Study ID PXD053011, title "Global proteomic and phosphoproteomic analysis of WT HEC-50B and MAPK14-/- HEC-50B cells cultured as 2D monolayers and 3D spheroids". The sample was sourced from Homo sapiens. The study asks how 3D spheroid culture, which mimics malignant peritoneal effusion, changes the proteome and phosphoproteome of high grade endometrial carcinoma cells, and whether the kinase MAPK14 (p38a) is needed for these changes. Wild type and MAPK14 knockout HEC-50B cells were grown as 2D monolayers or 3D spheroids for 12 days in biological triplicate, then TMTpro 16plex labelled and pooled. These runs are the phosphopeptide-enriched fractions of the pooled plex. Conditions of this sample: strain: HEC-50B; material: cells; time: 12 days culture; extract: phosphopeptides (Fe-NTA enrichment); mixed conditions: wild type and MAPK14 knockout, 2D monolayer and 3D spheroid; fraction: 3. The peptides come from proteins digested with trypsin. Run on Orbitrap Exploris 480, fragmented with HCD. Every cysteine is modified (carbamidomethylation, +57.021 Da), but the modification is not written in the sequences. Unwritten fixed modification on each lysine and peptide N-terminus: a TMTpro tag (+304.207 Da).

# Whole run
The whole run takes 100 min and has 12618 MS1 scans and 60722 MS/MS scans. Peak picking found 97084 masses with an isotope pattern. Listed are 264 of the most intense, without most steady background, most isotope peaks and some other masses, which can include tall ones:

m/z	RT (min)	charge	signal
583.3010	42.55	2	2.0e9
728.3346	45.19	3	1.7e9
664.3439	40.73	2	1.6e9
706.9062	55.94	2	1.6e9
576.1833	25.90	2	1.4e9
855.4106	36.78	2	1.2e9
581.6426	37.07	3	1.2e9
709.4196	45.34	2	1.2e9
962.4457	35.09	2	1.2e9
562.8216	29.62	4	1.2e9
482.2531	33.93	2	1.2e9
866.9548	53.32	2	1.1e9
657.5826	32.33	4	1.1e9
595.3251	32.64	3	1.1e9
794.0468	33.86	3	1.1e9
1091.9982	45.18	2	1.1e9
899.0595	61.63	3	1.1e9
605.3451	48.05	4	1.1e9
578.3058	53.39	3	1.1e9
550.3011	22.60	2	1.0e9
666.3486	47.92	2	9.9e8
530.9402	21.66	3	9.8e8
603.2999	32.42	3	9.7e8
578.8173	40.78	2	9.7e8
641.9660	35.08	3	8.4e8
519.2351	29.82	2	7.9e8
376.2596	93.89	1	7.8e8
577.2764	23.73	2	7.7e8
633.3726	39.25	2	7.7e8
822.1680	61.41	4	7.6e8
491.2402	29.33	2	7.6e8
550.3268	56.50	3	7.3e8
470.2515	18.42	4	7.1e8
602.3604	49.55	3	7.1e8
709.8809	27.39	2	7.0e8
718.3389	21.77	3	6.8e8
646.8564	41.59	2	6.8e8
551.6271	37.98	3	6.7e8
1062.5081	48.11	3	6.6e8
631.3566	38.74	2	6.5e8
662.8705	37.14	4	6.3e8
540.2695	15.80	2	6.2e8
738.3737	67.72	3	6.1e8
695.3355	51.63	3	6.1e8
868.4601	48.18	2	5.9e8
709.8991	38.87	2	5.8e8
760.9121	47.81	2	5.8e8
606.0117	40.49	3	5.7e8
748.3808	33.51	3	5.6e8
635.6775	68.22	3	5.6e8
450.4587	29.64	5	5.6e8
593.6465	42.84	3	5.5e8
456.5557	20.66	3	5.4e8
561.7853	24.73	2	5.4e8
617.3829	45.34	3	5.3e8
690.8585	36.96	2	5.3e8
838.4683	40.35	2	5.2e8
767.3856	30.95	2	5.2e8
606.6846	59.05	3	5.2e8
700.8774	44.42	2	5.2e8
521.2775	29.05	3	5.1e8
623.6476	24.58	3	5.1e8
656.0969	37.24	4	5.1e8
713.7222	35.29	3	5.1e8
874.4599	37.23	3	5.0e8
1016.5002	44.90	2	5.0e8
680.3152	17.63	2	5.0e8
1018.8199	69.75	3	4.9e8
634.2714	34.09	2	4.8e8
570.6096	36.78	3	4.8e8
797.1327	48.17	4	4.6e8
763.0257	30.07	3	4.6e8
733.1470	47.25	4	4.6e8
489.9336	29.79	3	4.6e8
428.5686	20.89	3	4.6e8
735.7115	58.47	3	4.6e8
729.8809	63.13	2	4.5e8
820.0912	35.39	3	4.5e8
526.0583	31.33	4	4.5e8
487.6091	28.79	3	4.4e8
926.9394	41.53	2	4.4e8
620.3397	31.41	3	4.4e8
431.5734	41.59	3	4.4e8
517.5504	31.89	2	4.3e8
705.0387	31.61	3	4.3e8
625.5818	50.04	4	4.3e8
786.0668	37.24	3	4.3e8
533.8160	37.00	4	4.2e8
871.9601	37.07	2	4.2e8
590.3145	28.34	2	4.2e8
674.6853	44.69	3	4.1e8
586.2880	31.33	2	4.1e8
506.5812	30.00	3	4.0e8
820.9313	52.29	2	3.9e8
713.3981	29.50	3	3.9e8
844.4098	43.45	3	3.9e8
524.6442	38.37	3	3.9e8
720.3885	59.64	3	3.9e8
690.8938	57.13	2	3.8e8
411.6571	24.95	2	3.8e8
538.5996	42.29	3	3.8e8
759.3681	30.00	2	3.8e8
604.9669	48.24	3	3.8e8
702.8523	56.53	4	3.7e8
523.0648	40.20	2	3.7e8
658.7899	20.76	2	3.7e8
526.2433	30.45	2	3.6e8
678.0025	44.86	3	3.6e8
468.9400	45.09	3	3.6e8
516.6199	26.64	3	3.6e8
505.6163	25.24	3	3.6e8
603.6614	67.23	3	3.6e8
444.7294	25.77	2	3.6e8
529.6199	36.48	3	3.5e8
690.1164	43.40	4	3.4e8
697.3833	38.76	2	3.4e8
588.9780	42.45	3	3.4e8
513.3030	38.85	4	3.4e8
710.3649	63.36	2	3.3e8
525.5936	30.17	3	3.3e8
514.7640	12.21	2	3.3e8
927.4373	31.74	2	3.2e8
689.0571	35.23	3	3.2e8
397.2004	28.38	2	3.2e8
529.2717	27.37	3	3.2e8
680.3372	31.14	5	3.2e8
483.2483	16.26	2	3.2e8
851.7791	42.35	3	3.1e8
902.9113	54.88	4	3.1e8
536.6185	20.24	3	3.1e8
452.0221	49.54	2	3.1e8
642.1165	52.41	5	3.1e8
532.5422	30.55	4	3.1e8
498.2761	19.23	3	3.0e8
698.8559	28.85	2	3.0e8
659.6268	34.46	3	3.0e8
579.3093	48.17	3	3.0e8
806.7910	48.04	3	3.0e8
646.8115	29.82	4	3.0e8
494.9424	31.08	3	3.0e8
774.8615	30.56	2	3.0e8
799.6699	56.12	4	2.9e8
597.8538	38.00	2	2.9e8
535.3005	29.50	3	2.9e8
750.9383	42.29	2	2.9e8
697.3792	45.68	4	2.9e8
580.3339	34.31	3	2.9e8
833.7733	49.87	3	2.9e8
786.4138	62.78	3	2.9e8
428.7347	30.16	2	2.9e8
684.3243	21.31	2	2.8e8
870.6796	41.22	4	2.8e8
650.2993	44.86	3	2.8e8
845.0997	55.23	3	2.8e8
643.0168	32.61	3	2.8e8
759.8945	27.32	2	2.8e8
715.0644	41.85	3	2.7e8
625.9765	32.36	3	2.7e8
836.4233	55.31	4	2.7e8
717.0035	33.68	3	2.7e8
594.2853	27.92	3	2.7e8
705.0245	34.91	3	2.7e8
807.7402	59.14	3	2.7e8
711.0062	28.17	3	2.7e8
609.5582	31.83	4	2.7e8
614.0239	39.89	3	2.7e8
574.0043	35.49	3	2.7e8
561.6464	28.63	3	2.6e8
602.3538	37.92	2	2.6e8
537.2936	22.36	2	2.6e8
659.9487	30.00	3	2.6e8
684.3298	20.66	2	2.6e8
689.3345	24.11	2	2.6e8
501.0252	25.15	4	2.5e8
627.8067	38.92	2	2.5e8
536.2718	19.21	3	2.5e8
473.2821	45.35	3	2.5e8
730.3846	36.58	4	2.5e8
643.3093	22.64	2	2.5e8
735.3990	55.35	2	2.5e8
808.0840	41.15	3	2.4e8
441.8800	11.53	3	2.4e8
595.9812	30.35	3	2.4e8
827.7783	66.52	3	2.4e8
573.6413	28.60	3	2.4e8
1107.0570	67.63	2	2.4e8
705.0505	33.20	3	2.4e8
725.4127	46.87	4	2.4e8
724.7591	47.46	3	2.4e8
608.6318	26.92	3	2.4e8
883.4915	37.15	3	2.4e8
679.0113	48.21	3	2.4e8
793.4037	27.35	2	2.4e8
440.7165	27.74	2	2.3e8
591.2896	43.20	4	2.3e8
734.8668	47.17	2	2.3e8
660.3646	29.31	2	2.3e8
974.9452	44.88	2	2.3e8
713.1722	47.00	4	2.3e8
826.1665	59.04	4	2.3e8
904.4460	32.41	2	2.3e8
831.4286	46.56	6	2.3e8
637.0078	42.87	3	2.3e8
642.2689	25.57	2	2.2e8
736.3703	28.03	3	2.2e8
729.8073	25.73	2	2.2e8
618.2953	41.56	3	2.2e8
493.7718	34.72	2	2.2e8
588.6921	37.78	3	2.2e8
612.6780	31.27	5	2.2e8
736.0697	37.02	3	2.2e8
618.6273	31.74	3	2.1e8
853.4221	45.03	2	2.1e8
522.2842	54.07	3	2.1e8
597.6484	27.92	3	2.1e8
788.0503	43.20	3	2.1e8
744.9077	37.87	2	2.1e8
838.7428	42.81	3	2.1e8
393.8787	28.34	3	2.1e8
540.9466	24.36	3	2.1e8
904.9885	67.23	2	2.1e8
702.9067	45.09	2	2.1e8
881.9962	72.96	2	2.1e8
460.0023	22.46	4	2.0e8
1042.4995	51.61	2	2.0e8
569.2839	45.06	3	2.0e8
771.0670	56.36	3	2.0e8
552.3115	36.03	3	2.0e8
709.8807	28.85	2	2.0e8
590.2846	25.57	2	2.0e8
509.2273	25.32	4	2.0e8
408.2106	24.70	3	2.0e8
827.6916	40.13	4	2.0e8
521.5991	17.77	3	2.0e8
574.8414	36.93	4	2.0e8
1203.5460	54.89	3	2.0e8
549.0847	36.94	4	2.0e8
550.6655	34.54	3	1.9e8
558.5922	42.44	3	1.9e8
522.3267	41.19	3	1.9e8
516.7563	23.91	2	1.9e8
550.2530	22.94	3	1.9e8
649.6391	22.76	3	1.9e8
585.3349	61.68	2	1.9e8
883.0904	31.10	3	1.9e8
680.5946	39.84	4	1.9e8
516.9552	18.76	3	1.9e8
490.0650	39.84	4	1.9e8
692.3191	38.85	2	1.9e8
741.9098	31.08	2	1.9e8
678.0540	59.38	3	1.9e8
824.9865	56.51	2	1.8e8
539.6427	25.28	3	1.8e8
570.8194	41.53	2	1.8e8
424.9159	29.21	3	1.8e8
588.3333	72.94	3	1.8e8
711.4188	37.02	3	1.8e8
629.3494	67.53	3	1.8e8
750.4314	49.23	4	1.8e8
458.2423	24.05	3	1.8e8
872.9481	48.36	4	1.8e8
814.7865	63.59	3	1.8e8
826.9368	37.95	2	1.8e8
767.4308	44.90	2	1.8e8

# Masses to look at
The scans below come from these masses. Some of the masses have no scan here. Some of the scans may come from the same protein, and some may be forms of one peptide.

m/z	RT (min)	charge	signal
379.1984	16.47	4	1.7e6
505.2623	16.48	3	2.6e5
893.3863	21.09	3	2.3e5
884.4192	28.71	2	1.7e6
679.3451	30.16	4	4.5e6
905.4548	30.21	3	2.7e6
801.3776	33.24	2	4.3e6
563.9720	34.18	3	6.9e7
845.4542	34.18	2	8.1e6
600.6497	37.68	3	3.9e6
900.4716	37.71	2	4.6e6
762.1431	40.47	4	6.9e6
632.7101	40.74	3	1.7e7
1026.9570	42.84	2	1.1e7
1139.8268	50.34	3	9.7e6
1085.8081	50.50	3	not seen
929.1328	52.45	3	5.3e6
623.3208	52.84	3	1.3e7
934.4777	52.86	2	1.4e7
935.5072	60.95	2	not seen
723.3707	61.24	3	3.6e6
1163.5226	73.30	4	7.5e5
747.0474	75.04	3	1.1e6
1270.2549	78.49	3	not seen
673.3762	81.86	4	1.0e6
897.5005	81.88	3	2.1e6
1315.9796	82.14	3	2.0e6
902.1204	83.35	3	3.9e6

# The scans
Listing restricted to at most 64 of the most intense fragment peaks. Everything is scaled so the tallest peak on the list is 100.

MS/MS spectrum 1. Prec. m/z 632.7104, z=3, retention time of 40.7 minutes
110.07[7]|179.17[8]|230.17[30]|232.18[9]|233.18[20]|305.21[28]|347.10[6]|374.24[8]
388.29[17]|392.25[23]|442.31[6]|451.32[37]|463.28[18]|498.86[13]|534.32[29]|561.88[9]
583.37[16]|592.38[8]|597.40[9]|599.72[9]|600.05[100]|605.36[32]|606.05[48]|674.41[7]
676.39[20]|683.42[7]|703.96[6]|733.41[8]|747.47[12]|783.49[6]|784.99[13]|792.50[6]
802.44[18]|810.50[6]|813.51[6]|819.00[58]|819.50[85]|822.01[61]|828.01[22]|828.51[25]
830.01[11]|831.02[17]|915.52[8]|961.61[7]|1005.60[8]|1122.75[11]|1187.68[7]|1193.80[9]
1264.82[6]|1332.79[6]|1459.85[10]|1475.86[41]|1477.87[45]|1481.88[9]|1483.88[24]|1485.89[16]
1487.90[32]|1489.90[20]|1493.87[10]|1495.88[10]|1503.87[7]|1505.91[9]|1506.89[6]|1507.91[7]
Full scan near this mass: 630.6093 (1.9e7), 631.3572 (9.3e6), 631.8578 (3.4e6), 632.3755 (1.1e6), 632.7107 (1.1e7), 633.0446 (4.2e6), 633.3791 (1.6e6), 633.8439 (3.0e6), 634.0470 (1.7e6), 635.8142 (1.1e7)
Fragment annotation:
y1 +K	451.32
y2 2+ +K	442.31
y3 2+ +L	498.86
b1 +S	392.25
b2 +A	463.28
b3 +A	534.32
b4 +A	605.36
b5 +A	676.39
b6 +G	733.41
y5-H3PO4	1122.75
y5-H3PO4 2+	561.88
y6-H3PO4 2+	597.40
y7-H3PO4	1264.82
y9-H3PO4 2+	703.96
b7-H3PO4	802.44
b8-H3PO4	915.52
b9-H3PO4 2+	674.41
p-H3PO4 3+	600.05
tag ion	305.21
Peptide call: SAAAAGS(ph)LKK
ID confidence: high, 99%

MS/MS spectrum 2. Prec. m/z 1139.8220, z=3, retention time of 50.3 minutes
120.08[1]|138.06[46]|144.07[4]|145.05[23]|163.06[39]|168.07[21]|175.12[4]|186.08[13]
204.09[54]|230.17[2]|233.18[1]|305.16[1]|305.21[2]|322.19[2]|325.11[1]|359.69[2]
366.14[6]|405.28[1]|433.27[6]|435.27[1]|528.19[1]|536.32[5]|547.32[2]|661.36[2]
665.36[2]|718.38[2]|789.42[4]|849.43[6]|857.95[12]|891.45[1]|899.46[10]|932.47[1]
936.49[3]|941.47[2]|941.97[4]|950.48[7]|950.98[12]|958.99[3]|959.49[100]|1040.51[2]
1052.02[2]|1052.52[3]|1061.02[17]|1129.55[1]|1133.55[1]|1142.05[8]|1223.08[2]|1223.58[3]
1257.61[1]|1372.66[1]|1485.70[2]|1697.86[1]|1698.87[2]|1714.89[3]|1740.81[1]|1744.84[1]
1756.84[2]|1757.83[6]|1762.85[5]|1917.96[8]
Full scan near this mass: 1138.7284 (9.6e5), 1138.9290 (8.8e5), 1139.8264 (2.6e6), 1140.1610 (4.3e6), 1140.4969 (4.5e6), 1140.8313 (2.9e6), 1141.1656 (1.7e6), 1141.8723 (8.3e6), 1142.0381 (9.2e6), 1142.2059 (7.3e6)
Fragment annotation:
y1 +R	175.12
y2 +F	322.19
y3 +L	435.27
y4 +T	536.32
y5 +E	665.36
b1 +Q	433.27
b2 +N	547.32
b3 +N	661.36
b4 +G	718.38
b5 +A	789.42
b6 +F	936.49
y2-NH3	305.16
a1	405.28
ox HexNAc fragment	138.06
ox HexNAc fragment	144.07
ox HexNAc-2H2O	168.07
ox HexNAc-H2O	186.08
ox HexNAc	204.09
ox HexHexNAc	366.14
ox Hex2HexNAc	528.19
Y0 2+	857.95
Y1 2+	959.49
Y2 2+	1061.02
Y3 2+	1142.05
Y4 2+	1223.08
Y0	1714.89
Y1	1917.96
imm F	120.08
tag ion	305.21
Y4 2+ M+1	1223.58
Peptide call: QNNGAFN(HexNAc2Hex8)ETLFR
ID confidence: fairly high, 90%

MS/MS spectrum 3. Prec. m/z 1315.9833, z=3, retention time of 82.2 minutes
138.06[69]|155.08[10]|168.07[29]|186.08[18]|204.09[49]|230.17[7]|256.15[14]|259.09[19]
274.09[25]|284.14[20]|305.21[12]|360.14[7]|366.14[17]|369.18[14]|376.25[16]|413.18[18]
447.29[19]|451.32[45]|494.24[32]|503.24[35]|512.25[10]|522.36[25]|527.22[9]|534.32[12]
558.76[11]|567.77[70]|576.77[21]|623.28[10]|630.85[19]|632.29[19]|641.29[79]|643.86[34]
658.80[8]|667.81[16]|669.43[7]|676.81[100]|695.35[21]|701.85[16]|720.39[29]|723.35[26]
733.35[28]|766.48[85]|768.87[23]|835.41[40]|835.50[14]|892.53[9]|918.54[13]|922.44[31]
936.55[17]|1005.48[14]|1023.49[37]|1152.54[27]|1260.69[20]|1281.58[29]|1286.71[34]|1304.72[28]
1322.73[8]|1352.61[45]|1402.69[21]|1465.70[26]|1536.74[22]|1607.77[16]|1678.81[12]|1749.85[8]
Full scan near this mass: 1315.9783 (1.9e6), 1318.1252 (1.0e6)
Fragment annotation:
y1 +K	451.32
y2 +A	522.36
y3 +F	669.43
y4 +P	766.48
y10	1402.69
y10 2+	701.85
b1 +A	376.25
b2 +A	447.29
b3 +S	534.32
b5 +GE	720.39
b6 +D	835.41
b7 +S	922.44
b8 +T	1023.49
b9 +E	1152.54
b10 +E	1281.58
b11 +A	1352.61
b12 +L	1465.70
b13 +A	1536.74
b14 +A	1607.77
b15 +A	1678.81
b16 +A	1749.85
y5-H3PO4	835.50
y6-H3PO4	936.55
y10-H3PO4	1304.72
b8-H2O	1005.48
int TEE	360.14
int PGVD	369.18
int PWE	413.18
int PWEGG	527.22
tag ion	305.21
Peptide call: AASGEDSTEEALAAAAAPWEGGPVPGVDTS(ph)PFAK via the M+1 peak
ID confidence: high, 98%

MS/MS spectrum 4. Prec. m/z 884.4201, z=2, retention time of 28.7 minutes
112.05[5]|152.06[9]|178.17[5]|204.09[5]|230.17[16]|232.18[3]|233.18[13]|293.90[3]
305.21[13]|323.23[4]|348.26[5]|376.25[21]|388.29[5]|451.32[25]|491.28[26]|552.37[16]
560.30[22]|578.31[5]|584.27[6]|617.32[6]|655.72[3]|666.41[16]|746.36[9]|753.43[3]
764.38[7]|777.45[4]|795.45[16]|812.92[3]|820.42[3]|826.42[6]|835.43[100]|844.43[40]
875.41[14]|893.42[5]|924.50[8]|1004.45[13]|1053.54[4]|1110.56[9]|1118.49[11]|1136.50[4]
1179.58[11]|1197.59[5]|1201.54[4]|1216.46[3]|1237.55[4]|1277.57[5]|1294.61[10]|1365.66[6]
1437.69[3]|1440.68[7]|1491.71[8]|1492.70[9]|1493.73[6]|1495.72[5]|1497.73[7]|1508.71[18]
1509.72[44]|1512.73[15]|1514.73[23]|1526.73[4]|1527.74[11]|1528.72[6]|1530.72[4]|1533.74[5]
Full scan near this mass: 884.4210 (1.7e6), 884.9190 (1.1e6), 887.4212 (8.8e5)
Fragment annotation:
y1 +K	451.32
y2 +T	552.37
y3 +N	666.41
y4 +E	795.45
y5 +E	924.50
y6 +E	1053.54
y7 +G	1110.56
y8 +S(ph)	1277.57
b1 +A	376.25
b2 +D	491.28
b8	1216.46
y4-H2O	777.45
y8-H3PO4	1179.58
y9-H3PO4	1294.61
b3-H3PO4	560.30
b4-H3PO4	617.32
b5-H3PO4	746.36
b7-H3PO4	1004.45
b8-H3PO4	1118.49
a1	348.26
p-H3PO4 2+	835.43
p-H2O 2+	875.41
tag ion	305.21
Peptide call: ADS(ph)GEEENTK
ID confidence: high, 99%

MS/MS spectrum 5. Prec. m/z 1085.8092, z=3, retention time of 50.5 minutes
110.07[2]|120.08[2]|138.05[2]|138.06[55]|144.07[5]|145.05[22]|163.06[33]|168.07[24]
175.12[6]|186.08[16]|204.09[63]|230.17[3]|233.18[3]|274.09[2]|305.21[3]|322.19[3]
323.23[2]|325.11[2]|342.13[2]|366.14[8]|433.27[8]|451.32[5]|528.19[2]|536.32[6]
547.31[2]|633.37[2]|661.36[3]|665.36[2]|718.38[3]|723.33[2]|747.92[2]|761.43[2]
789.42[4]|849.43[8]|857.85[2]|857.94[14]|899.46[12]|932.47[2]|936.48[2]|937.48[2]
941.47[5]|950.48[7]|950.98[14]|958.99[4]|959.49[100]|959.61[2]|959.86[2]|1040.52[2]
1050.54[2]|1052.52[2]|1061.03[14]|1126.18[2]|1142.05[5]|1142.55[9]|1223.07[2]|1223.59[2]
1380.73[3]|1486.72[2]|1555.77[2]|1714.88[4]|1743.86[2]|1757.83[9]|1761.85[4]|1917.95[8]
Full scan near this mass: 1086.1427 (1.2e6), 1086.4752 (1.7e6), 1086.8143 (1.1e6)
Fragment annotation:
y1 +R	175.12
y2 +F	322.19
y4 +TL	536.32
y5 +E	665.36
b1 +Q	433.27
b2 +N	547.31
b3 +N	661.36
b4 +G	718.38
b5 +A	789.42
b6 +F	936.48
b7 +N	1050.54
a3	633.37
a5	761.43
ox HexNAc fragment	138.06
ox HexNAc fragment	144.07
ox HexNAc-2H2O	168.07
ox HexNAc-H2O	186.08
ox HexNAc	204.09
ox HexHexNAc	366.14
ox Hex2HexNAc	528.19
Y0 2+	857.94
Y1 2+	959.49
Y2 2+	1061.03
Y3 2+	1142.05
Y0	1714.88
Y1	1917.95
imm F	120.08
tag ion	305.21
b6 M+1	937.48
Y3 2+ M+1	1142.55
Peptide call: QNNGAFN(HexNAc2Hex7)ETLFR
ID confidence: fairly high, 90%

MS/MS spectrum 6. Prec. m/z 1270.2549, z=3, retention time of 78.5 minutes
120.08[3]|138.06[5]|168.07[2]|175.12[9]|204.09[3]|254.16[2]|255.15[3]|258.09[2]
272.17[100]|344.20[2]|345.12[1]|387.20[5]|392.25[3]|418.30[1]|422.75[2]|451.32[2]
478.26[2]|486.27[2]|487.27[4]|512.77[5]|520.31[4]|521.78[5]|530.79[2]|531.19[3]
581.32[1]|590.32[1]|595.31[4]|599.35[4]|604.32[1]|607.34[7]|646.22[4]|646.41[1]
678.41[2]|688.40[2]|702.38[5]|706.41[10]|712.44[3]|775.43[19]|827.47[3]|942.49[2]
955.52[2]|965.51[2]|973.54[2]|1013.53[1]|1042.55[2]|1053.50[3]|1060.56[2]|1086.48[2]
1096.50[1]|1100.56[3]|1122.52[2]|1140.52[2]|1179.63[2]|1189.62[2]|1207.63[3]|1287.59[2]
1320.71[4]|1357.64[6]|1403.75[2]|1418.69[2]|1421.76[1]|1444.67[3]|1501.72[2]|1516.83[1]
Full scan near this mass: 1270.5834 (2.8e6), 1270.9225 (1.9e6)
Fragment annotation:
y1 +R	175.12
y2 +P	272.17
y3 +D	387.20
y4 +V	486.27
y5 +L	599.35
y6 +L	712.44
y7 +D	827.47
y8 +D	942.49
y9 +A	1013.53
y10 +S	1100.56
y12 +PC	1357.64
y13 +S	1444.67
b1 +S	392.25
b2 +Q	520.31
b3 +S	607.34
b4 +V	706.41
b10	1418.69
y2-H2O	254.16
y2-NH3	255.15
b4-H2O	688.40
b5-H3PO4	775.43
b7-H2O	1053.50
b8-H3PO4	1060.56
b8-H2O	1140.52
b9-H3PO4	1207.63
b9-H2O	1287.59
b10-H3PO4	1320.71
b11-H3PO4	1421.76
b11-H2O	1501.72
a4	678.41
int PC	258.09
int SPC	345.12
int PCSAD	531.19
int PCSADD	646.22
imm F	120.08
Peptide call: SQSVS(ph)PTSFLTISNEGSEESPCSADDLLVDPR
ID confidence: high, 99%

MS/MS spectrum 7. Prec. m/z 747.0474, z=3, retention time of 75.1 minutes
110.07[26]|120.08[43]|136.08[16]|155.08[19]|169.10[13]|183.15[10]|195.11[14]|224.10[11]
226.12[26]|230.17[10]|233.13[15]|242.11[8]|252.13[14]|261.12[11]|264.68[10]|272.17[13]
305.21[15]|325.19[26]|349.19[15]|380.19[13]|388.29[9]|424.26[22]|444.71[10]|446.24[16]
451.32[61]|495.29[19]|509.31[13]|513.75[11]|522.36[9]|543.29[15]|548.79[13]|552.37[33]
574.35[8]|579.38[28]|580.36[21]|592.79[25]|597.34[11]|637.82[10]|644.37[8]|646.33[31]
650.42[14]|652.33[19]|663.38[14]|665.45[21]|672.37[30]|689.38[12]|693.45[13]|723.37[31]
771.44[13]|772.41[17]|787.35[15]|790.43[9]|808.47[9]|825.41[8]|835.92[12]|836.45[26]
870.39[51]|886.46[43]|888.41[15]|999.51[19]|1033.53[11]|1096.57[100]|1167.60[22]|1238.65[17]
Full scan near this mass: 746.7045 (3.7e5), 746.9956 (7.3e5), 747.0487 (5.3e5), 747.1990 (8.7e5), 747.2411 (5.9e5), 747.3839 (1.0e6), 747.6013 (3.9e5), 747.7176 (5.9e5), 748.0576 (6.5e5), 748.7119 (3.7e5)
Fragment annotation:
y2 +PR	272.17
y5 +GHW	652.33
y6 +A	723.37
y7 +L	836.45
y8 +Y	999.51
y9 +P	1096.57
y9 2+	548.79
y10 +A	1167.60
y11 +A	1238.65
b4	787.35
b5 +T	888.41
b3-H3PO4	574.35
b4-H3PO4	689.38
b5-H3PO4	790.43
b5-H2O	870.39
imm H	110.07
imm Y	136.08
tag ion	305.21
Peptide call: SS(ph)LDTLAAPYLAGHWPR
ID confidence: medium, 65%
Lower-ranked matches: S(ph)SLDTLAAPYLAGHWPR (very low, 30%)
These differ only in where the modification sits.

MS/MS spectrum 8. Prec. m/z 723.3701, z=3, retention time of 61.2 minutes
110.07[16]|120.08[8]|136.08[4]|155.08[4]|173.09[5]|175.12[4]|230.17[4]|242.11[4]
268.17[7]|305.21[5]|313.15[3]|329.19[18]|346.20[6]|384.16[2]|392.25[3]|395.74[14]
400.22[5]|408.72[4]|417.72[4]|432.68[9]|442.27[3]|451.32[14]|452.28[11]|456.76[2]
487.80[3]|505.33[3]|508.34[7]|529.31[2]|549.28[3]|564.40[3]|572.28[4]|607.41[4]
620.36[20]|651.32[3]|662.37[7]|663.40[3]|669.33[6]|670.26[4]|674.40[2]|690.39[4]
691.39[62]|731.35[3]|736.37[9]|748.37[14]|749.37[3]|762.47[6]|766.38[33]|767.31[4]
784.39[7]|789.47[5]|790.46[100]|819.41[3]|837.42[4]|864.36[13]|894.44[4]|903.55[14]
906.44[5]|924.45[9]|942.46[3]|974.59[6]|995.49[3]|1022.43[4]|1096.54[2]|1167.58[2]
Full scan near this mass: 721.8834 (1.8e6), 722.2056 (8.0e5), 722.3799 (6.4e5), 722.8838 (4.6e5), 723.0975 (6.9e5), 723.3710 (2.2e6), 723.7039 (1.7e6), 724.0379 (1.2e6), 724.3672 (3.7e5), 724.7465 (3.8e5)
Fragment annotation:
y1 +R	175.12
y3 +PG	329.19
y6 +SSS(ph)	670.26
y7 +P	767.31
y7 2+	384.16
y8 +P	864.36
y8 2+	432.68
y10 +SA	1022.43
b1 +S	392.25
b2 +I	505.33
b3 +D	620.36
b4 +A	691.39
b5 +V	790.46
b6 +I	903.55
b7 +A	974.59
y6-H3PO4	572.28
y7-H3PO4	669.33
y8-H3PO4	766.38
y9-H3PO4	837.42
y10-H3PO4	924.45
y11-H3PO4	995.49
y12-H3PO4	1096.54
y13-H3PO4	1167.58
a4	663.40
a5	762.47
int PG	155.08
int AT	173.09
tag ion	305.21
Peptide call: SIDAVIATASAPPSSS(ph)PGR
ID confidence: medium, 80%
Lower-ranked matches: SIDAVIATASAPPSS(ph)SPGR (very low, 10%); SIDAVIATASAPPS(ph)SSPGR (very low, 5%)
These differ only in where the modification sits.

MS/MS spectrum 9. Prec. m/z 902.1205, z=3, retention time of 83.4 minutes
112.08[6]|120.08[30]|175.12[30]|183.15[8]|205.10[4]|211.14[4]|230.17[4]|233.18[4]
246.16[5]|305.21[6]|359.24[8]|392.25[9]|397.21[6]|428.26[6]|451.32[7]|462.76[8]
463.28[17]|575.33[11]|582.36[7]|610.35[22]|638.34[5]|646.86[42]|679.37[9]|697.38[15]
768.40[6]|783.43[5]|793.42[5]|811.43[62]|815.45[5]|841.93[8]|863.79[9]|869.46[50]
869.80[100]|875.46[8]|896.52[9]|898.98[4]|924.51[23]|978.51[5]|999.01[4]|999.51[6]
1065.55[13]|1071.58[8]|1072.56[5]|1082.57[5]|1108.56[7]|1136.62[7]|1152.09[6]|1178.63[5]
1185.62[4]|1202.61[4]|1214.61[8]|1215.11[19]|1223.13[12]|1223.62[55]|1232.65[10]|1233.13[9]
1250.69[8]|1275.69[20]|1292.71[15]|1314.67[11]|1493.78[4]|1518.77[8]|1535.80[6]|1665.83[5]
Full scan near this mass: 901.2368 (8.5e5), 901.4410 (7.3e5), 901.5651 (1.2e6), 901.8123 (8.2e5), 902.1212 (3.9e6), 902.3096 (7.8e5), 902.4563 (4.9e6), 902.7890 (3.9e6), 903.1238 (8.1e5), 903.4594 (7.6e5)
Fragment annotation:
y1 +R	175.12
y2 +A	246.16
y3 +L	359.24
b1 +S	392.25
b2 +A	463.28
b3 +F	610.35
b4 +S	697.38
b5 +N	811.43
b6 +L	924.51
b7 +F	1071.58
b9 +GG	1185.62
b10 +E	1314.67
y4-H3PO4	428.26
y5-H3PO4	575.33
y9-H3PO4	1082.57
y11-H3PO4	1292.71
y11-H3PO4 2+	646.86
y14-H3PO4	1535.80
y14-H3PO4 2+	768.40
y15-H3PO4 2+	841.93
y18-H3PO4 2+	999.01
b4-H2O	679.37
b5-H2O	793.42
a3	582.36
a5	783.43
a6	896.52
p-H3PO4 3+	869.46
int PL-CO	183.15
int FG	205.10
int PL	211.14
imm F	120.08
tag ion	305.21
p-H3PO4 3+ M+1	869.80
y18-H3PO4 2+ M+1	999.51
Peptide call: SAFSNLFGGEPLSYTRFS(ph)LAR
ID confidence: fairly high, 95%

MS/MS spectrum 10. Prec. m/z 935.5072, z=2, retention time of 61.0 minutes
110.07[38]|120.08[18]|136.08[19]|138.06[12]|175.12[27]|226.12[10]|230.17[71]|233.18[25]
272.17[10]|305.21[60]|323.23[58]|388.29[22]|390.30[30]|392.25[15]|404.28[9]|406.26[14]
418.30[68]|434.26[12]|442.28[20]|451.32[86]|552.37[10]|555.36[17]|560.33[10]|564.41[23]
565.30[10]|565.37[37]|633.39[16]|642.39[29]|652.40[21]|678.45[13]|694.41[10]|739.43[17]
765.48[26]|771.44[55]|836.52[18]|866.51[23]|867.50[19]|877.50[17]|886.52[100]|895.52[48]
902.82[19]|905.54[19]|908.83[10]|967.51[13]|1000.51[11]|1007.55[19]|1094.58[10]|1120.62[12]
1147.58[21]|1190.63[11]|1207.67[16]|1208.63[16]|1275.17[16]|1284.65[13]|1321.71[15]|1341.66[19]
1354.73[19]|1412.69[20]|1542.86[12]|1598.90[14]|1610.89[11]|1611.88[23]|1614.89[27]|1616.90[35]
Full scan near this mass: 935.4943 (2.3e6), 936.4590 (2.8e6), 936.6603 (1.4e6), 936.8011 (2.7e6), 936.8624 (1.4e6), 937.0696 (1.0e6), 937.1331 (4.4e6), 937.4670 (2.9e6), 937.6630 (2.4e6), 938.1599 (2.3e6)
Fragment annotation:
y1 +K	451.32
y2 +L	564.41
y3 +N	678.45
y4 +S	765.48
y5 +A	836.52
b1 +L	418.30
b2 +F	565.37
b3 +S	652.40
b4 +S	739.43
b5 +Q	867.50
y6-H3PO4	905.54
y8-H3PO4	1120.62
y9-H3PO4	1207.67
y10-H3PO4	1354.73
b7-H3PO4	1007.55
b8-H3PO4	1094.58
b9-H3PO4	1208.63
b10-H3PO4	1321.71
a1	390.30
p-H3PO4 2+	886.52
imm F	120.08
tag ion	305.21
Peptide call: LFSSQS(ph)ASNLK
ID confidence: high, 99%

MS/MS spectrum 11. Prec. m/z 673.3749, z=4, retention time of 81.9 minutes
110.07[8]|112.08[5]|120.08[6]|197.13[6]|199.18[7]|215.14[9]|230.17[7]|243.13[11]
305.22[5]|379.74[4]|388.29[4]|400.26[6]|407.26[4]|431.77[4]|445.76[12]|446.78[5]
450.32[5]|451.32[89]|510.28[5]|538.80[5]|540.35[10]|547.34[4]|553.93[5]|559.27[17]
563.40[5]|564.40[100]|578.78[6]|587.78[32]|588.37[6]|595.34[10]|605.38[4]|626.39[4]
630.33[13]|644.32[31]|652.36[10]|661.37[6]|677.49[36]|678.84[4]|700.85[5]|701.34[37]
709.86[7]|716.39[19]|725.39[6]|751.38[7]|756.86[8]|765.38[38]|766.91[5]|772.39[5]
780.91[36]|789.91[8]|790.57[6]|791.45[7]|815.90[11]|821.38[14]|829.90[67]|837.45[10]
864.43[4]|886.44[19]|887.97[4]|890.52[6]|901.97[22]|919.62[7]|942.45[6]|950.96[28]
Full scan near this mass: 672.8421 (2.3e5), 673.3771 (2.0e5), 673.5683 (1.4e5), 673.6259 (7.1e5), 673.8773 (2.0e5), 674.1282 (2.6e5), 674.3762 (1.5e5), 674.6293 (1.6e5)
Fragment annotation:
y1 +K	451.32
y2 +I	564.40
y3 +I	677.49
y4 +I	790.57
y5 +E	919.62
b6 2+	559.27
b7 2+ +G	587.78
b8 2+ +L	644.32
b9 2+ +N	701.34
b10 2+ +Q	765.38
b11 2+ +E	829.90
b12 2+ +I	886.44
b13 2+ +E	950.96
b4-H3PO4	791.45
b5-H3PO4	890.52
b5-H3PO4 2+	445.76
b6-H3PO4 2+	510.28
b7-H3PO4 2+	538.80
b7-H2O 2+	578.78
b8-H3PO4 2+	595.34
b9-H3PO4 2+	652.36
b10-H3PO4 2+	716.39
b10-NH3 2+	756.86
b11-H3PO4 2+	780.91
b11-NH3 2+	821.38
b12-H3PO4 2+	837.45
b13-H3PO4 2+	901.97
b13-NH3 2+	942.45
int EI-CO	215.14
int EI	243.13
imm F	120.08
tag ion	305.22
Peptide call: FRNS(ph)VEGLNQEIEIIIK
ID confidence: high, 99%

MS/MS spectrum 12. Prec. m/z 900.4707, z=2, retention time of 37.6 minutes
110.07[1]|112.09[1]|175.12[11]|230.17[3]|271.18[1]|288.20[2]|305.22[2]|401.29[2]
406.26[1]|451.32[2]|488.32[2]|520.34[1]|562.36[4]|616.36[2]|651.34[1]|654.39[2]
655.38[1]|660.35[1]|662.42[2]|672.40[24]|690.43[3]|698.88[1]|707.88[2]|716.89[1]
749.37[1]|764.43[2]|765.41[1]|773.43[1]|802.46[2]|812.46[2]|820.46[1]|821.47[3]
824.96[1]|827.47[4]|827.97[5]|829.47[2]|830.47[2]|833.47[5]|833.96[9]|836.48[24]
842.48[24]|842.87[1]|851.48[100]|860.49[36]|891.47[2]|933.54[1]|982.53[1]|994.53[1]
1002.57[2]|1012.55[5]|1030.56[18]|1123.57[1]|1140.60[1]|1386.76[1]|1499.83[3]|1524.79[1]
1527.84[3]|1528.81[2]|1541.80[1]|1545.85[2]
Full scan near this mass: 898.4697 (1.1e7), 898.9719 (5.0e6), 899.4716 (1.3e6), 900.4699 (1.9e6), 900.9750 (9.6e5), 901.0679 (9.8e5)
Fragment annotation:
y1 +R	175.12
y2 +I	288.20
y3 +I	401.29
y4 +S	488.32
y6 +PS	672.40
b1 +T	406.26
b2 +R	562.36
b3 +Q	690.43
y2-NH3	271.18
y6-H2O	654.39
y6-NH3	655.38
y10-H3PO4	1012.55
y11-H3PO4	1140.60
b7-H3PO4	1030.56
b10-H3PO4 2+	651.34
b11-H3PO4 2+	707.88
b12-H3PO4	1527.84
b12-H3PO4 2+	764.43
a3	662.42
p-H3PO4 2+	851.48
p-H2O 2+	891.47
imm R-NH3	112.09
tag ion	305.22
Peptide call: TRQPSSS(ph)PSSIIR
ID confidence: fairly high, 90%
Lower-ranked matches: TRQPS(ph)SSPSSIIR (very low, 5%)
These differ only in where the modification sits.

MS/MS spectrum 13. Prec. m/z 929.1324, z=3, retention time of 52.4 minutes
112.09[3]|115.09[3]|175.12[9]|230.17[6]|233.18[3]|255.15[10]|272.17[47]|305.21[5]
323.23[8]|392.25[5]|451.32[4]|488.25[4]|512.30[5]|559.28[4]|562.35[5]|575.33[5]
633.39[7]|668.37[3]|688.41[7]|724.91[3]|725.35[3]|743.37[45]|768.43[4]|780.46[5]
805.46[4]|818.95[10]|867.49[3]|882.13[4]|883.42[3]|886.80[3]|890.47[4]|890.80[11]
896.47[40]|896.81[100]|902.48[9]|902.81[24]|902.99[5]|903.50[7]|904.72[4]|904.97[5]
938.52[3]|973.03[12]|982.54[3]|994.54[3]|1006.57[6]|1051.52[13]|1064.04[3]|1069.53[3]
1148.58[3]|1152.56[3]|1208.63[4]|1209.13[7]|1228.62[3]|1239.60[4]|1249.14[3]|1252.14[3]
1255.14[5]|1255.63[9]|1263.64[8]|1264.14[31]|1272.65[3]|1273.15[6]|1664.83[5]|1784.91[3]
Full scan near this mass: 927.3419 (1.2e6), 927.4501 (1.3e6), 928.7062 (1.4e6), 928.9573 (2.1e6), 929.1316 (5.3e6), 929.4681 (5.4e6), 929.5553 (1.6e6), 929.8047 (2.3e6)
Fragment annotation:
y1 +R	175.12
y2 +P	272.17
y4 +SE	488.25
y5 +A	559.28
y7 +PS	743.37
b1 +S	392.25
b3 +GL	562.35
b4 +A	633.39
b5 +F	780.46
b6 +S	867.49
b7 2+ +R	512.30
b10 2+ +PSQ	668.37
b11 2+ +L	724.91
b12 2+ +S	768.43
b13 2+ +T	818.95
b15 2+ +PA	902.99
b16 2+ +A	938.52
y2-NH3	255.15
y9-H3PO4	883.42
y11-H3PO4	1051.52
y12-H3PO4	1152.56
y13-H3PO4	1239.60
y17-H3PO4	1664.83
y23-H3PO4 2+	1148.58
b7-NH3	1006.57
b17-H3PO4 2+	973.03
b22-H3PO4 2+	1208.63
p-H3PO4 3+	896.47
imm R-NH3	112.09
tag ion	305.21
p-H3PO4 3+ M+1	896.81
b15 2+ M+1	903.50
b22-H3PO4 2+ M+1	1209.13
Peptide call: SGLAFSRPSQLSTPAAS(ph)PSASEPR
ID confidence: high, 99%

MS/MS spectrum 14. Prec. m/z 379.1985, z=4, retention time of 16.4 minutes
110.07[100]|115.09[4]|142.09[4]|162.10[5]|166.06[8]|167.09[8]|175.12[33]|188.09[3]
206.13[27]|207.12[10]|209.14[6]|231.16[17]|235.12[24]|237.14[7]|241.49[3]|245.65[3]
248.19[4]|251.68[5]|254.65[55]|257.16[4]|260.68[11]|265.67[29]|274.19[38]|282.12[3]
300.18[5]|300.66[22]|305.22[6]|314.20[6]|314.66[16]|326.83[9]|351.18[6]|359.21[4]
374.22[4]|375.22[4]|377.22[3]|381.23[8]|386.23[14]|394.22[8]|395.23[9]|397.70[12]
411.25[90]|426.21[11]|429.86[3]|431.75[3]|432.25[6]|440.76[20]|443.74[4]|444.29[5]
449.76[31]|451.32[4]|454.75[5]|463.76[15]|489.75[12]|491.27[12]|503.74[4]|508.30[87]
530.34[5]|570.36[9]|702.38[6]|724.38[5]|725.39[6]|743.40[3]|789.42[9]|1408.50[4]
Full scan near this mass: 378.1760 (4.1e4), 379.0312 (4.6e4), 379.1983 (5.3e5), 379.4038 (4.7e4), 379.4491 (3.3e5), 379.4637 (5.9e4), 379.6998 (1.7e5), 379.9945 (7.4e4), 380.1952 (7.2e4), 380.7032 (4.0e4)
Fragment annotation:
y1 +R	175.12
y2 +V	274.19
y3 +H	411.25
y3 2+	206.13
y4 +P	508.30
y4 2+	254.65
y6 +GH	702.38
y7 +S	789.42
y8 2+ +P	443.74
b1 2+ +R	231.16
b2 2+ +S(ph)	314.66
b6 2+	503.74
y2-NH3	257.16
y3-NH3	394.22
y4-NH3	491.27
b2-H3PO4	530.34
b2-H3PO4 2+	265.67
b3-H3PO4 2+	314.20
b4-H2O 2+	397.70
b5-H3PO4 2+	386.23
b5-H2O 2+	426.21
b6-H3PO4 2+	454.75
int HP-CO	207.12
int HV-CO	209.14
int HP	235.12
int HV	237.14
int SGH	282.12
imm H	110.07
tag ion	305.22
Peptide call: RS(ph)PSGHPHVR
ID confidence: high, 99%

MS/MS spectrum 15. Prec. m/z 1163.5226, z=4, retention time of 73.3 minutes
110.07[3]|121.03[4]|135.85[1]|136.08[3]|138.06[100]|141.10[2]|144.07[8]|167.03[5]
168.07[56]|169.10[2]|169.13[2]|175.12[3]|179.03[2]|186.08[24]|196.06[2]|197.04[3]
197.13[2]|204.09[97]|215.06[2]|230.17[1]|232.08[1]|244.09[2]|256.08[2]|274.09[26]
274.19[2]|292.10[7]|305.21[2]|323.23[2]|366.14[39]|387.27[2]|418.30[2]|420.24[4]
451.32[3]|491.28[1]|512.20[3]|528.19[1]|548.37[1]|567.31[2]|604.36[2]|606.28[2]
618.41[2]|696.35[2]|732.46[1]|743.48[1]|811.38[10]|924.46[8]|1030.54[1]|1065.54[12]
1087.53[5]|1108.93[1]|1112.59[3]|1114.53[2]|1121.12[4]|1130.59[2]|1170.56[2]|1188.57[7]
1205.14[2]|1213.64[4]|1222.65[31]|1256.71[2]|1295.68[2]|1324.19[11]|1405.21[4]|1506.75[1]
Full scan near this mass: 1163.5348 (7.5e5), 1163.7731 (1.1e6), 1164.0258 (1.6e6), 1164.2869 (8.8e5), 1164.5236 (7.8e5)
Fragment annotation:
y1 +R	175.12
y2 +V	274.19
y3 +I	387.27
y7	743.48
b1 +D	420.24
b2 +F	567.31
b3 +E	696.35
b4 +D	811.38
b5 +L	924.46
b6 +Y	1087.53
b7 +T	1188.57
b7-H2O	1170.56
ox HexNAc fragment	138.06
ox HexNAc fragment	144.07
ox HexNAc-2H2O	168.07
ox HexNAc-H2O	186.08
ox HexNAc	204.09
ox NeuAc-H2O	274.09
ox NeuAc	292.10
ox HexHexNAc	366.14
ox HexHexNAcFuc	512.20
ox Hex2HexNAc	528.19
Y0 2+	1121.12
Y1 2+	1222.65
Y1+Fuc 2+	1295.68
Y2 2+	1324.19
Y3 2+	1405.21
int PV-CO	169.13
int PV	197.13
imm Y	136.08
tag ion	305.21
Peptide call: DFEDLYTPVNGSIVIVR, glycosylated (about 2409 Da of glycan, composition uncertain), taking the precursor as the M+1 isotope peak
ID confidence: fairly high, 90%

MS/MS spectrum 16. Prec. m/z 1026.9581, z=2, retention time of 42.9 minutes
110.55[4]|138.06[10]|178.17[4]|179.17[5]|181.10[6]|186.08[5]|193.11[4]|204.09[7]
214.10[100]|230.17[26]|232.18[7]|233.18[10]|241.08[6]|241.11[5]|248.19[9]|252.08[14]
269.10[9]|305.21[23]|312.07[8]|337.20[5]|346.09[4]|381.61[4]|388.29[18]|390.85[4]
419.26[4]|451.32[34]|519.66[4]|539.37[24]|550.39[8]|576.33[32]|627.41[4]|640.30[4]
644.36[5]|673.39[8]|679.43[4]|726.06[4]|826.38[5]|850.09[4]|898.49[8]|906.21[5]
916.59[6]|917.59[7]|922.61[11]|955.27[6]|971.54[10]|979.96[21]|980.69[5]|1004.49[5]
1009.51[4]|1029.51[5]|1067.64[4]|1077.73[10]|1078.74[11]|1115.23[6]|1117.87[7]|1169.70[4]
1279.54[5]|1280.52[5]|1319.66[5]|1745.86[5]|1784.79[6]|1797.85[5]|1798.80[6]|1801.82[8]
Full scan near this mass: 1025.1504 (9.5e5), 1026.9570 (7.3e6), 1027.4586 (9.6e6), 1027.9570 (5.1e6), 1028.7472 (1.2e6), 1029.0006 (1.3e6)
Fragment annotation: nothing assigned
Peptide call: no reliable match

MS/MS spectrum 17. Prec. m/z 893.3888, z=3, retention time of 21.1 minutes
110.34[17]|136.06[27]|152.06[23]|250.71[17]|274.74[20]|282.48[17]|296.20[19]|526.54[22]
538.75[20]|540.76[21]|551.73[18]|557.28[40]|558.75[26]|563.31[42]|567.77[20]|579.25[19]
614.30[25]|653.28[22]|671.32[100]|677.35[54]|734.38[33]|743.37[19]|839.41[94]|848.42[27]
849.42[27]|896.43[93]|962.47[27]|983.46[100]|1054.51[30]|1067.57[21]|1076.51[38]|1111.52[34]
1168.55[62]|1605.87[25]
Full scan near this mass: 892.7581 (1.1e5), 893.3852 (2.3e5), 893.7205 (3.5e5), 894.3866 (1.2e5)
Fragment annotation:
y7	557.28
y8 +G	614.30
y9 +G	671.32
y11 +PA	839.41
y12 +G	896.43
y13 +S	983.46
y14 +A	1054.51
y15 +G	1111.52
y16 +G	1168.55
b4	563.31
b6 +GG	677.35
b7 +G	734.38
b8 +N	848.42
b9 +N	962.47
b10 +N	1076.51
b8 M+1	849.42
Peptide call: SGGGGGGNNNGGCCGGASGPAGGGGGGGPR
ID confidence: high, 99%

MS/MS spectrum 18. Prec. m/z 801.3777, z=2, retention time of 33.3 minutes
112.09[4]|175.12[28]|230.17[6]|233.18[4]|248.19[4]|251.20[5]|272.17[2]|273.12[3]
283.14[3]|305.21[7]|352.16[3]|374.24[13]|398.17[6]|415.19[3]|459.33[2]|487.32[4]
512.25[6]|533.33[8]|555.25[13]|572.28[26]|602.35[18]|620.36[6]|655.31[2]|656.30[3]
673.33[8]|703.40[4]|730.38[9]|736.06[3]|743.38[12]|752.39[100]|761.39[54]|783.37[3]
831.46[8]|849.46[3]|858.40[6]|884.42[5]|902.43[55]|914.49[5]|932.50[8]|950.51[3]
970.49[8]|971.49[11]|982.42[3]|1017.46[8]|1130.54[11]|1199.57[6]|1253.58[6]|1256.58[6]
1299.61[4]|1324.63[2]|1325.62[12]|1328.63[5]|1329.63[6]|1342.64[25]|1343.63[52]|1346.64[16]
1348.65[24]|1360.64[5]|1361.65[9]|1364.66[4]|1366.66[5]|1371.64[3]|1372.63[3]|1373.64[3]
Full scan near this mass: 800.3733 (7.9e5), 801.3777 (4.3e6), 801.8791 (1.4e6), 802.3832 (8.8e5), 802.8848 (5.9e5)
Fragment annotation:
y1 +R	175.12
y6	572.28
y7 +T	673.33
y9 +TQ	902.43
y10 +D	1017.46
y11 +I	1130.54
y2-NH3	273.12
y6-NH3	555.25
y7-H2O	655.31
y7-NH3	656.30
y9-H2O	884.42
b2-H3PO4	487.32
b3-H3PO4	602.35
b4-H3PO4	703.40
b4-H2O	783.37
b5-H3PO4	831.46
b6-H3PO4	932.50
p-H3PO4 2+	752.39
int PGGA	283.14
int PGGAD	398.17
imm R-NH3	112.09
tag ion	305.21
Peptide call: S(ph)IDTQTPGGADR
ID confidence: high, 99%

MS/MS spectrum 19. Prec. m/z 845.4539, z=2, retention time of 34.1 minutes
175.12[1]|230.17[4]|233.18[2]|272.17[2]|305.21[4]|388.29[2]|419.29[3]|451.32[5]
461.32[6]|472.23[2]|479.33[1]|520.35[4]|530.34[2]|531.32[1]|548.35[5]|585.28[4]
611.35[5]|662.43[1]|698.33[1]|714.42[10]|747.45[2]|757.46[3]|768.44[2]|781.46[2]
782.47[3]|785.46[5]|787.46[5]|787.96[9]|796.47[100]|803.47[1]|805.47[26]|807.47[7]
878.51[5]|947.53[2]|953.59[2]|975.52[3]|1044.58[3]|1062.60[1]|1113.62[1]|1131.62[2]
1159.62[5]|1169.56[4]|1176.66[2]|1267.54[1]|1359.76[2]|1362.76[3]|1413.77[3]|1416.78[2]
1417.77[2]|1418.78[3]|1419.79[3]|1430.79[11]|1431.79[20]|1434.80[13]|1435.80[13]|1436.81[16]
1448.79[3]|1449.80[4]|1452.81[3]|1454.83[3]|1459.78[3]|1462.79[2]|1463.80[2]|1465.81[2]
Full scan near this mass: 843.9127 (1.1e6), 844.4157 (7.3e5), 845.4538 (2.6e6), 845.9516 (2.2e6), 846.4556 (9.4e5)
Fragment annotation:
y1 +K	451.32
y2 +C	611.35
y4 +PV	807.47
y5 +A	878.51
b1 +R	461.32
b2 +S	548.35
y6-H3PO4	947.53
y7-H3PO4	1044.58
y8-H3PO4	1131.62
b2-H2O	530.34
b2-NH3	531.32
b4-H3PO4	714.42
b5-H3PO4	785.46
a2	520.35
p-H3PO4 2+	796.47
tag ion	305.21
Peptide call: RSPS(ph)APVCK
ID confidence: high, 98%

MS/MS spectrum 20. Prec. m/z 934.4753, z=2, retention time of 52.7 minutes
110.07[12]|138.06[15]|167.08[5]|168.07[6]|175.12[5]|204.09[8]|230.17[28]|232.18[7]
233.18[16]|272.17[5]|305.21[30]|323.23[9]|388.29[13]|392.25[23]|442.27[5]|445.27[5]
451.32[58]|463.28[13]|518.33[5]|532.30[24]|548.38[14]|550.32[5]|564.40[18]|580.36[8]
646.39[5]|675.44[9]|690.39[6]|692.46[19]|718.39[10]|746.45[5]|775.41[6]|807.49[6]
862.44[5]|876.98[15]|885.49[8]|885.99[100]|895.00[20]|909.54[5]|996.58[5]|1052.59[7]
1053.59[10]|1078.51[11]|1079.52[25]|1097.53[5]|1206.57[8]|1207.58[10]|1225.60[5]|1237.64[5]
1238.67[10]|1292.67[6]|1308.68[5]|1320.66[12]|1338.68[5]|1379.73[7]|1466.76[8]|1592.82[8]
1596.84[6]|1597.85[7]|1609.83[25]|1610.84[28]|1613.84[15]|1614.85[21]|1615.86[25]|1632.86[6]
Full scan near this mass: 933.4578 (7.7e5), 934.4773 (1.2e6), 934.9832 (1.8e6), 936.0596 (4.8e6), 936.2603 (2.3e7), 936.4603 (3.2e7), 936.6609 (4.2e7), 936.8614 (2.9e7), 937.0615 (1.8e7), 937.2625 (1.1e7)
Fragment annotation:
y1 +K	451.32
y2 +L	564.40
y3 +Q	692.46
y4 +D	807.49
y7 +GST	1052.59
y8 +W	1238.67
b1 +S	392.25
b2 +A	463.28
y3-NH3	675.44
b2-H2O	445.27
b3-H3PO4	532.30
b4-H3PO4	718.39
b5-H3PO4	775.41
b6-H3PO4	862.44
b8-H3PO4	1078.51
b9-H3PO4	1206.57
p-H3PO4 2+	885.49
tag ion	305.21
b9-H3PO4 M+1	1207.58
Peptide call: SAS(ph)WGSTDQLK
ID confidence: high, 99%

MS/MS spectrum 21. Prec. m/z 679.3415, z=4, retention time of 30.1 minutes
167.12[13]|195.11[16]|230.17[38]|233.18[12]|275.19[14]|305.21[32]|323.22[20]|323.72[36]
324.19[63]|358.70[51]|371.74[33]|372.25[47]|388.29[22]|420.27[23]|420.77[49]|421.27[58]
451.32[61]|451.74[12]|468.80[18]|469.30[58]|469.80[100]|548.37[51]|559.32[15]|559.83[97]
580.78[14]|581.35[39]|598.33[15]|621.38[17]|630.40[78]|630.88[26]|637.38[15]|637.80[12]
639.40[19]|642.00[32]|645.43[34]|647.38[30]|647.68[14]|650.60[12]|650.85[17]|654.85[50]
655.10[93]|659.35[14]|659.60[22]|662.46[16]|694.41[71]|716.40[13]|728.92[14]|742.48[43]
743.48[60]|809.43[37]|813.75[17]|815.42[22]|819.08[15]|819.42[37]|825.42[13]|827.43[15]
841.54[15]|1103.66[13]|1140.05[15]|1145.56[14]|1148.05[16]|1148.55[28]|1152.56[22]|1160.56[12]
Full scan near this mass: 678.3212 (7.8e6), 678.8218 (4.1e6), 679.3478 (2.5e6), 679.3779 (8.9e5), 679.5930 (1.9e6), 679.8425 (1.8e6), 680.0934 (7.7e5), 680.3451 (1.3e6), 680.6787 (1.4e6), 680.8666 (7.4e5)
Fragment annotation:
y1 +K	451.32
y3 +GE	637.38
y4 +G	694.41
y5 +N(deam)	809.43
y6 2+ +K	621.38
y8 2+ +NT	728.92
b3 +RAD	647.38
b3 2+	324.19
b4-H3PO4	716.40
b4-H3PO4 2+	358.70
b6-H3PO4 2+	451.74
b8-H3PO4	1160.56
b8-H3PO4 2+	580.78
b9-H3PO4 2+	637.80
p-H3PO4 4+	654.85
tag ion	305.21
p-H3PO4 4+ M+1	655.10
Peptide call: RADS(ph)GEEENTKN(deam)GGEK
ID confidence: fairly high, 90%

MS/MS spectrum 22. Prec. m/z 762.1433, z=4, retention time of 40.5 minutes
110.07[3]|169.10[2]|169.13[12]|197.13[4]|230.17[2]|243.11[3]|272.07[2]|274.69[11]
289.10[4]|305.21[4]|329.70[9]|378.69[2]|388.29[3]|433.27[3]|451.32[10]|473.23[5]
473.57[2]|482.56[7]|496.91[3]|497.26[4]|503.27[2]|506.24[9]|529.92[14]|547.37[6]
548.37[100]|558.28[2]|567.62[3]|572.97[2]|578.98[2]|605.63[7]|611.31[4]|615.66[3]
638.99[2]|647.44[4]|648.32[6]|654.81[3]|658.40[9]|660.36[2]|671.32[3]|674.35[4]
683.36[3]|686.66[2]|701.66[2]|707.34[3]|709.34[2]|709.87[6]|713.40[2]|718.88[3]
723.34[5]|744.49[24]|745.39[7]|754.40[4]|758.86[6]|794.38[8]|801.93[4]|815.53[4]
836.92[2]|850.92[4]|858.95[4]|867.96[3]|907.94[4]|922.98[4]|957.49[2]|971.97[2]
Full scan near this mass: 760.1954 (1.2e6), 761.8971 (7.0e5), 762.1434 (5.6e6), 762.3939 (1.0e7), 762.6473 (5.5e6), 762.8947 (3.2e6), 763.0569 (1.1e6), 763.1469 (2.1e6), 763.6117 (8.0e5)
Fragment annotation:
y1 +K	451.32
y2 +P	548.37
y2 2+	274.69
y3 +V	647.44
y4 +P	744.49
y5 +A	815.53
b3 2+ +RQS(ph)	378.69
b8 2+	654.81
b9 2+ +H	723.34
b9 3+	482.56
b10 2+ +A	758.86
b10 3+	506.24
b11 2+ +A	794.38
b11 3+	529.92
b12 2+ +I	850.92
b12 3+	567.62
b13 2+ +N	907.94
b13 3+	605.63
b14 2+ +Q	971.97
b14 3+	648.32
b15 3+ +C	701.66
b3-H3PO4	658.40
b3-H3PO4 2+	329.70
b9-H3PO4 2+	674.35
b10-H3PO4 2+	709.87
b11-H3PO4 2+	745.39
b12-H3PO4 2+	801.93
b13-H3PO4 2+	858.95
b14-H3PO4 2+	922.98
int AP	169.10
int PV-CO	169.13
int PV	197.13
int NQ	243.11
int QC	289.10
imm H	110.07
tag ion	305.21
Peptide call: RQS(ph)PFHGNHAAINQCQAPVPK
ID confidence: high, 99%

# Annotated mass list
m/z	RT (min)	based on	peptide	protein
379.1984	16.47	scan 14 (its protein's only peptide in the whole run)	RS(ph)PSGHPHVR	PALLD (rests on one peptide)
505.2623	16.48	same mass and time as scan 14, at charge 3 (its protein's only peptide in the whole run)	RS(ph)PSGHPHVR	PALLD (rests on one peptide)
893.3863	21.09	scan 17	SGGGGGGNNNGGCCGGASGPAGGGGGGGPR	FAM117B
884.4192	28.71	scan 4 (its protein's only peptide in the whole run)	ADS(ph)GEEENTK	PBDC1 (rests on one peptide)
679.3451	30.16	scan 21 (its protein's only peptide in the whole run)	RADS(ph)GEEENTKN(deam)GGEK	PBDC1 (rests on one peptide)
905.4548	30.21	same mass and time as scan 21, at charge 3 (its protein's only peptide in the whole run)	RADS(ph)GEEENTKN(deam)GGEK	PBDC1 (rests on one peptide)
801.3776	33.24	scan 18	S(ph)IDTQTPGGADR	FAM117B
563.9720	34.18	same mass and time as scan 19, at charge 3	RSPS(ph)APVCK	FAM117B
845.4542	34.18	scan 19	RSPS(ph)APVCK	FAM117B
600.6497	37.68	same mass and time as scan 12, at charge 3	TRQPSSS(ph)PSSIIR (site uncertain)	FAM117B
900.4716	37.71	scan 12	TRQPSSS(ph)PSSIIR (site uncertain)	FAM117B
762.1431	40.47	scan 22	RQS(ph)PFHGNHAAINQCQAPVPK	FAM117B
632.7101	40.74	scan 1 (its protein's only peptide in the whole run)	SAAAAGS(ph)LKK	ELFN1 (rests on one peptide)
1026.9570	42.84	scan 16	unknown	-
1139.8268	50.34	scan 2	QNNGAFN(HexNAc2Hex8)ETLFR	TFRC
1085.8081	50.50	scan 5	QNNGAFN(HexNAc2Hex7)ETLFR	TFRC
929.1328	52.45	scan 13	SGLAFSRPSQLSTPAAS(ph)PSASEPR	FBXW9
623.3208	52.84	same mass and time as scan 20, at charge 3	SAS(ph)WGSTDQLK	FAM117B
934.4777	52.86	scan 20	SAS(ph)WGSTDQLK	FAM117B
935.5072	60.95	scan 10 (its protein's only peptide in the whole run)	LFSSQS(ph)ASNLK	WASHC2C (rests on one peptide)
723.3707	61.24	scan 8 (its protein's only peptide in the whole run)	SIDAVIATASAPPSSS(ph)PGR (site uncertain)	ASH1L (rests on one peptide)
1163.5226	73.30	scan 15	DFEDLYTPVNGSIVIVR carrying about 2409 Da of N-glycan of unsettled composition, taking the precursor as the M+1 isotope peak	TFRC
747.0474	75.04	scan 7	SS(ph)LDTLAAPYLAGHWPR (site uncertain)	FAM117B
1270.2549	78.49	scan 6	SQSVS(ph)PTSFLTISNEGSEESPCSADDLLVDPR	FAM117B
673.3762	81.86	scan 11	FRNS(ph)VEGLNQEIEIIIK	FAM117B
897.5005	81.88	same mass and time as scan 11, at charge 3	FRNS(ph)VEGLNQEIEIIIK	FAM117B
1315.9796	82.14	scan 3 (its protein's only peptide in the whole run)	AASGEDSTEEALAAAAAPWEGGPVPGVDTS(ph)PFAK via the M+1 peak	WASHC2C (rests on one peptide)
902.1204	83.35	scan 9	SAFSNLFGGEPLSYTRFS(ph)LAR	TFRC

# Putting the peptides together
- Scans 2, 5, 9 and 15: 3 peptides of Transferrin receptor protein 1 (TFRC, P02786). These scans cover residues 7-27, 242-258 and 721-732 of its 760 residues.
- Scans 3 and 10: 2 peptides of WASH complex subunit 2C (WASHC2C, Q9Y4E1). These scans cover residues 547-557 and 1085-1118 of its 1341 residues.
- Scans 4 and 21: 2 peptides of Protein PBDC1 (PBDC1, Q9BVG4). These scans cover residues 178-193 of its 233 residues.
- Scans 6, 7, 11, 12, 17, 18, 19, 20 and 22: 9 peptides of Protein FAM117B (FAM117B, Q6P1L5). These scans cover residues 57-86, 191-199, 204-216, 219-235, 271-281, 305-325, 342-358, 391-402 and 410-441 of its 589 residues.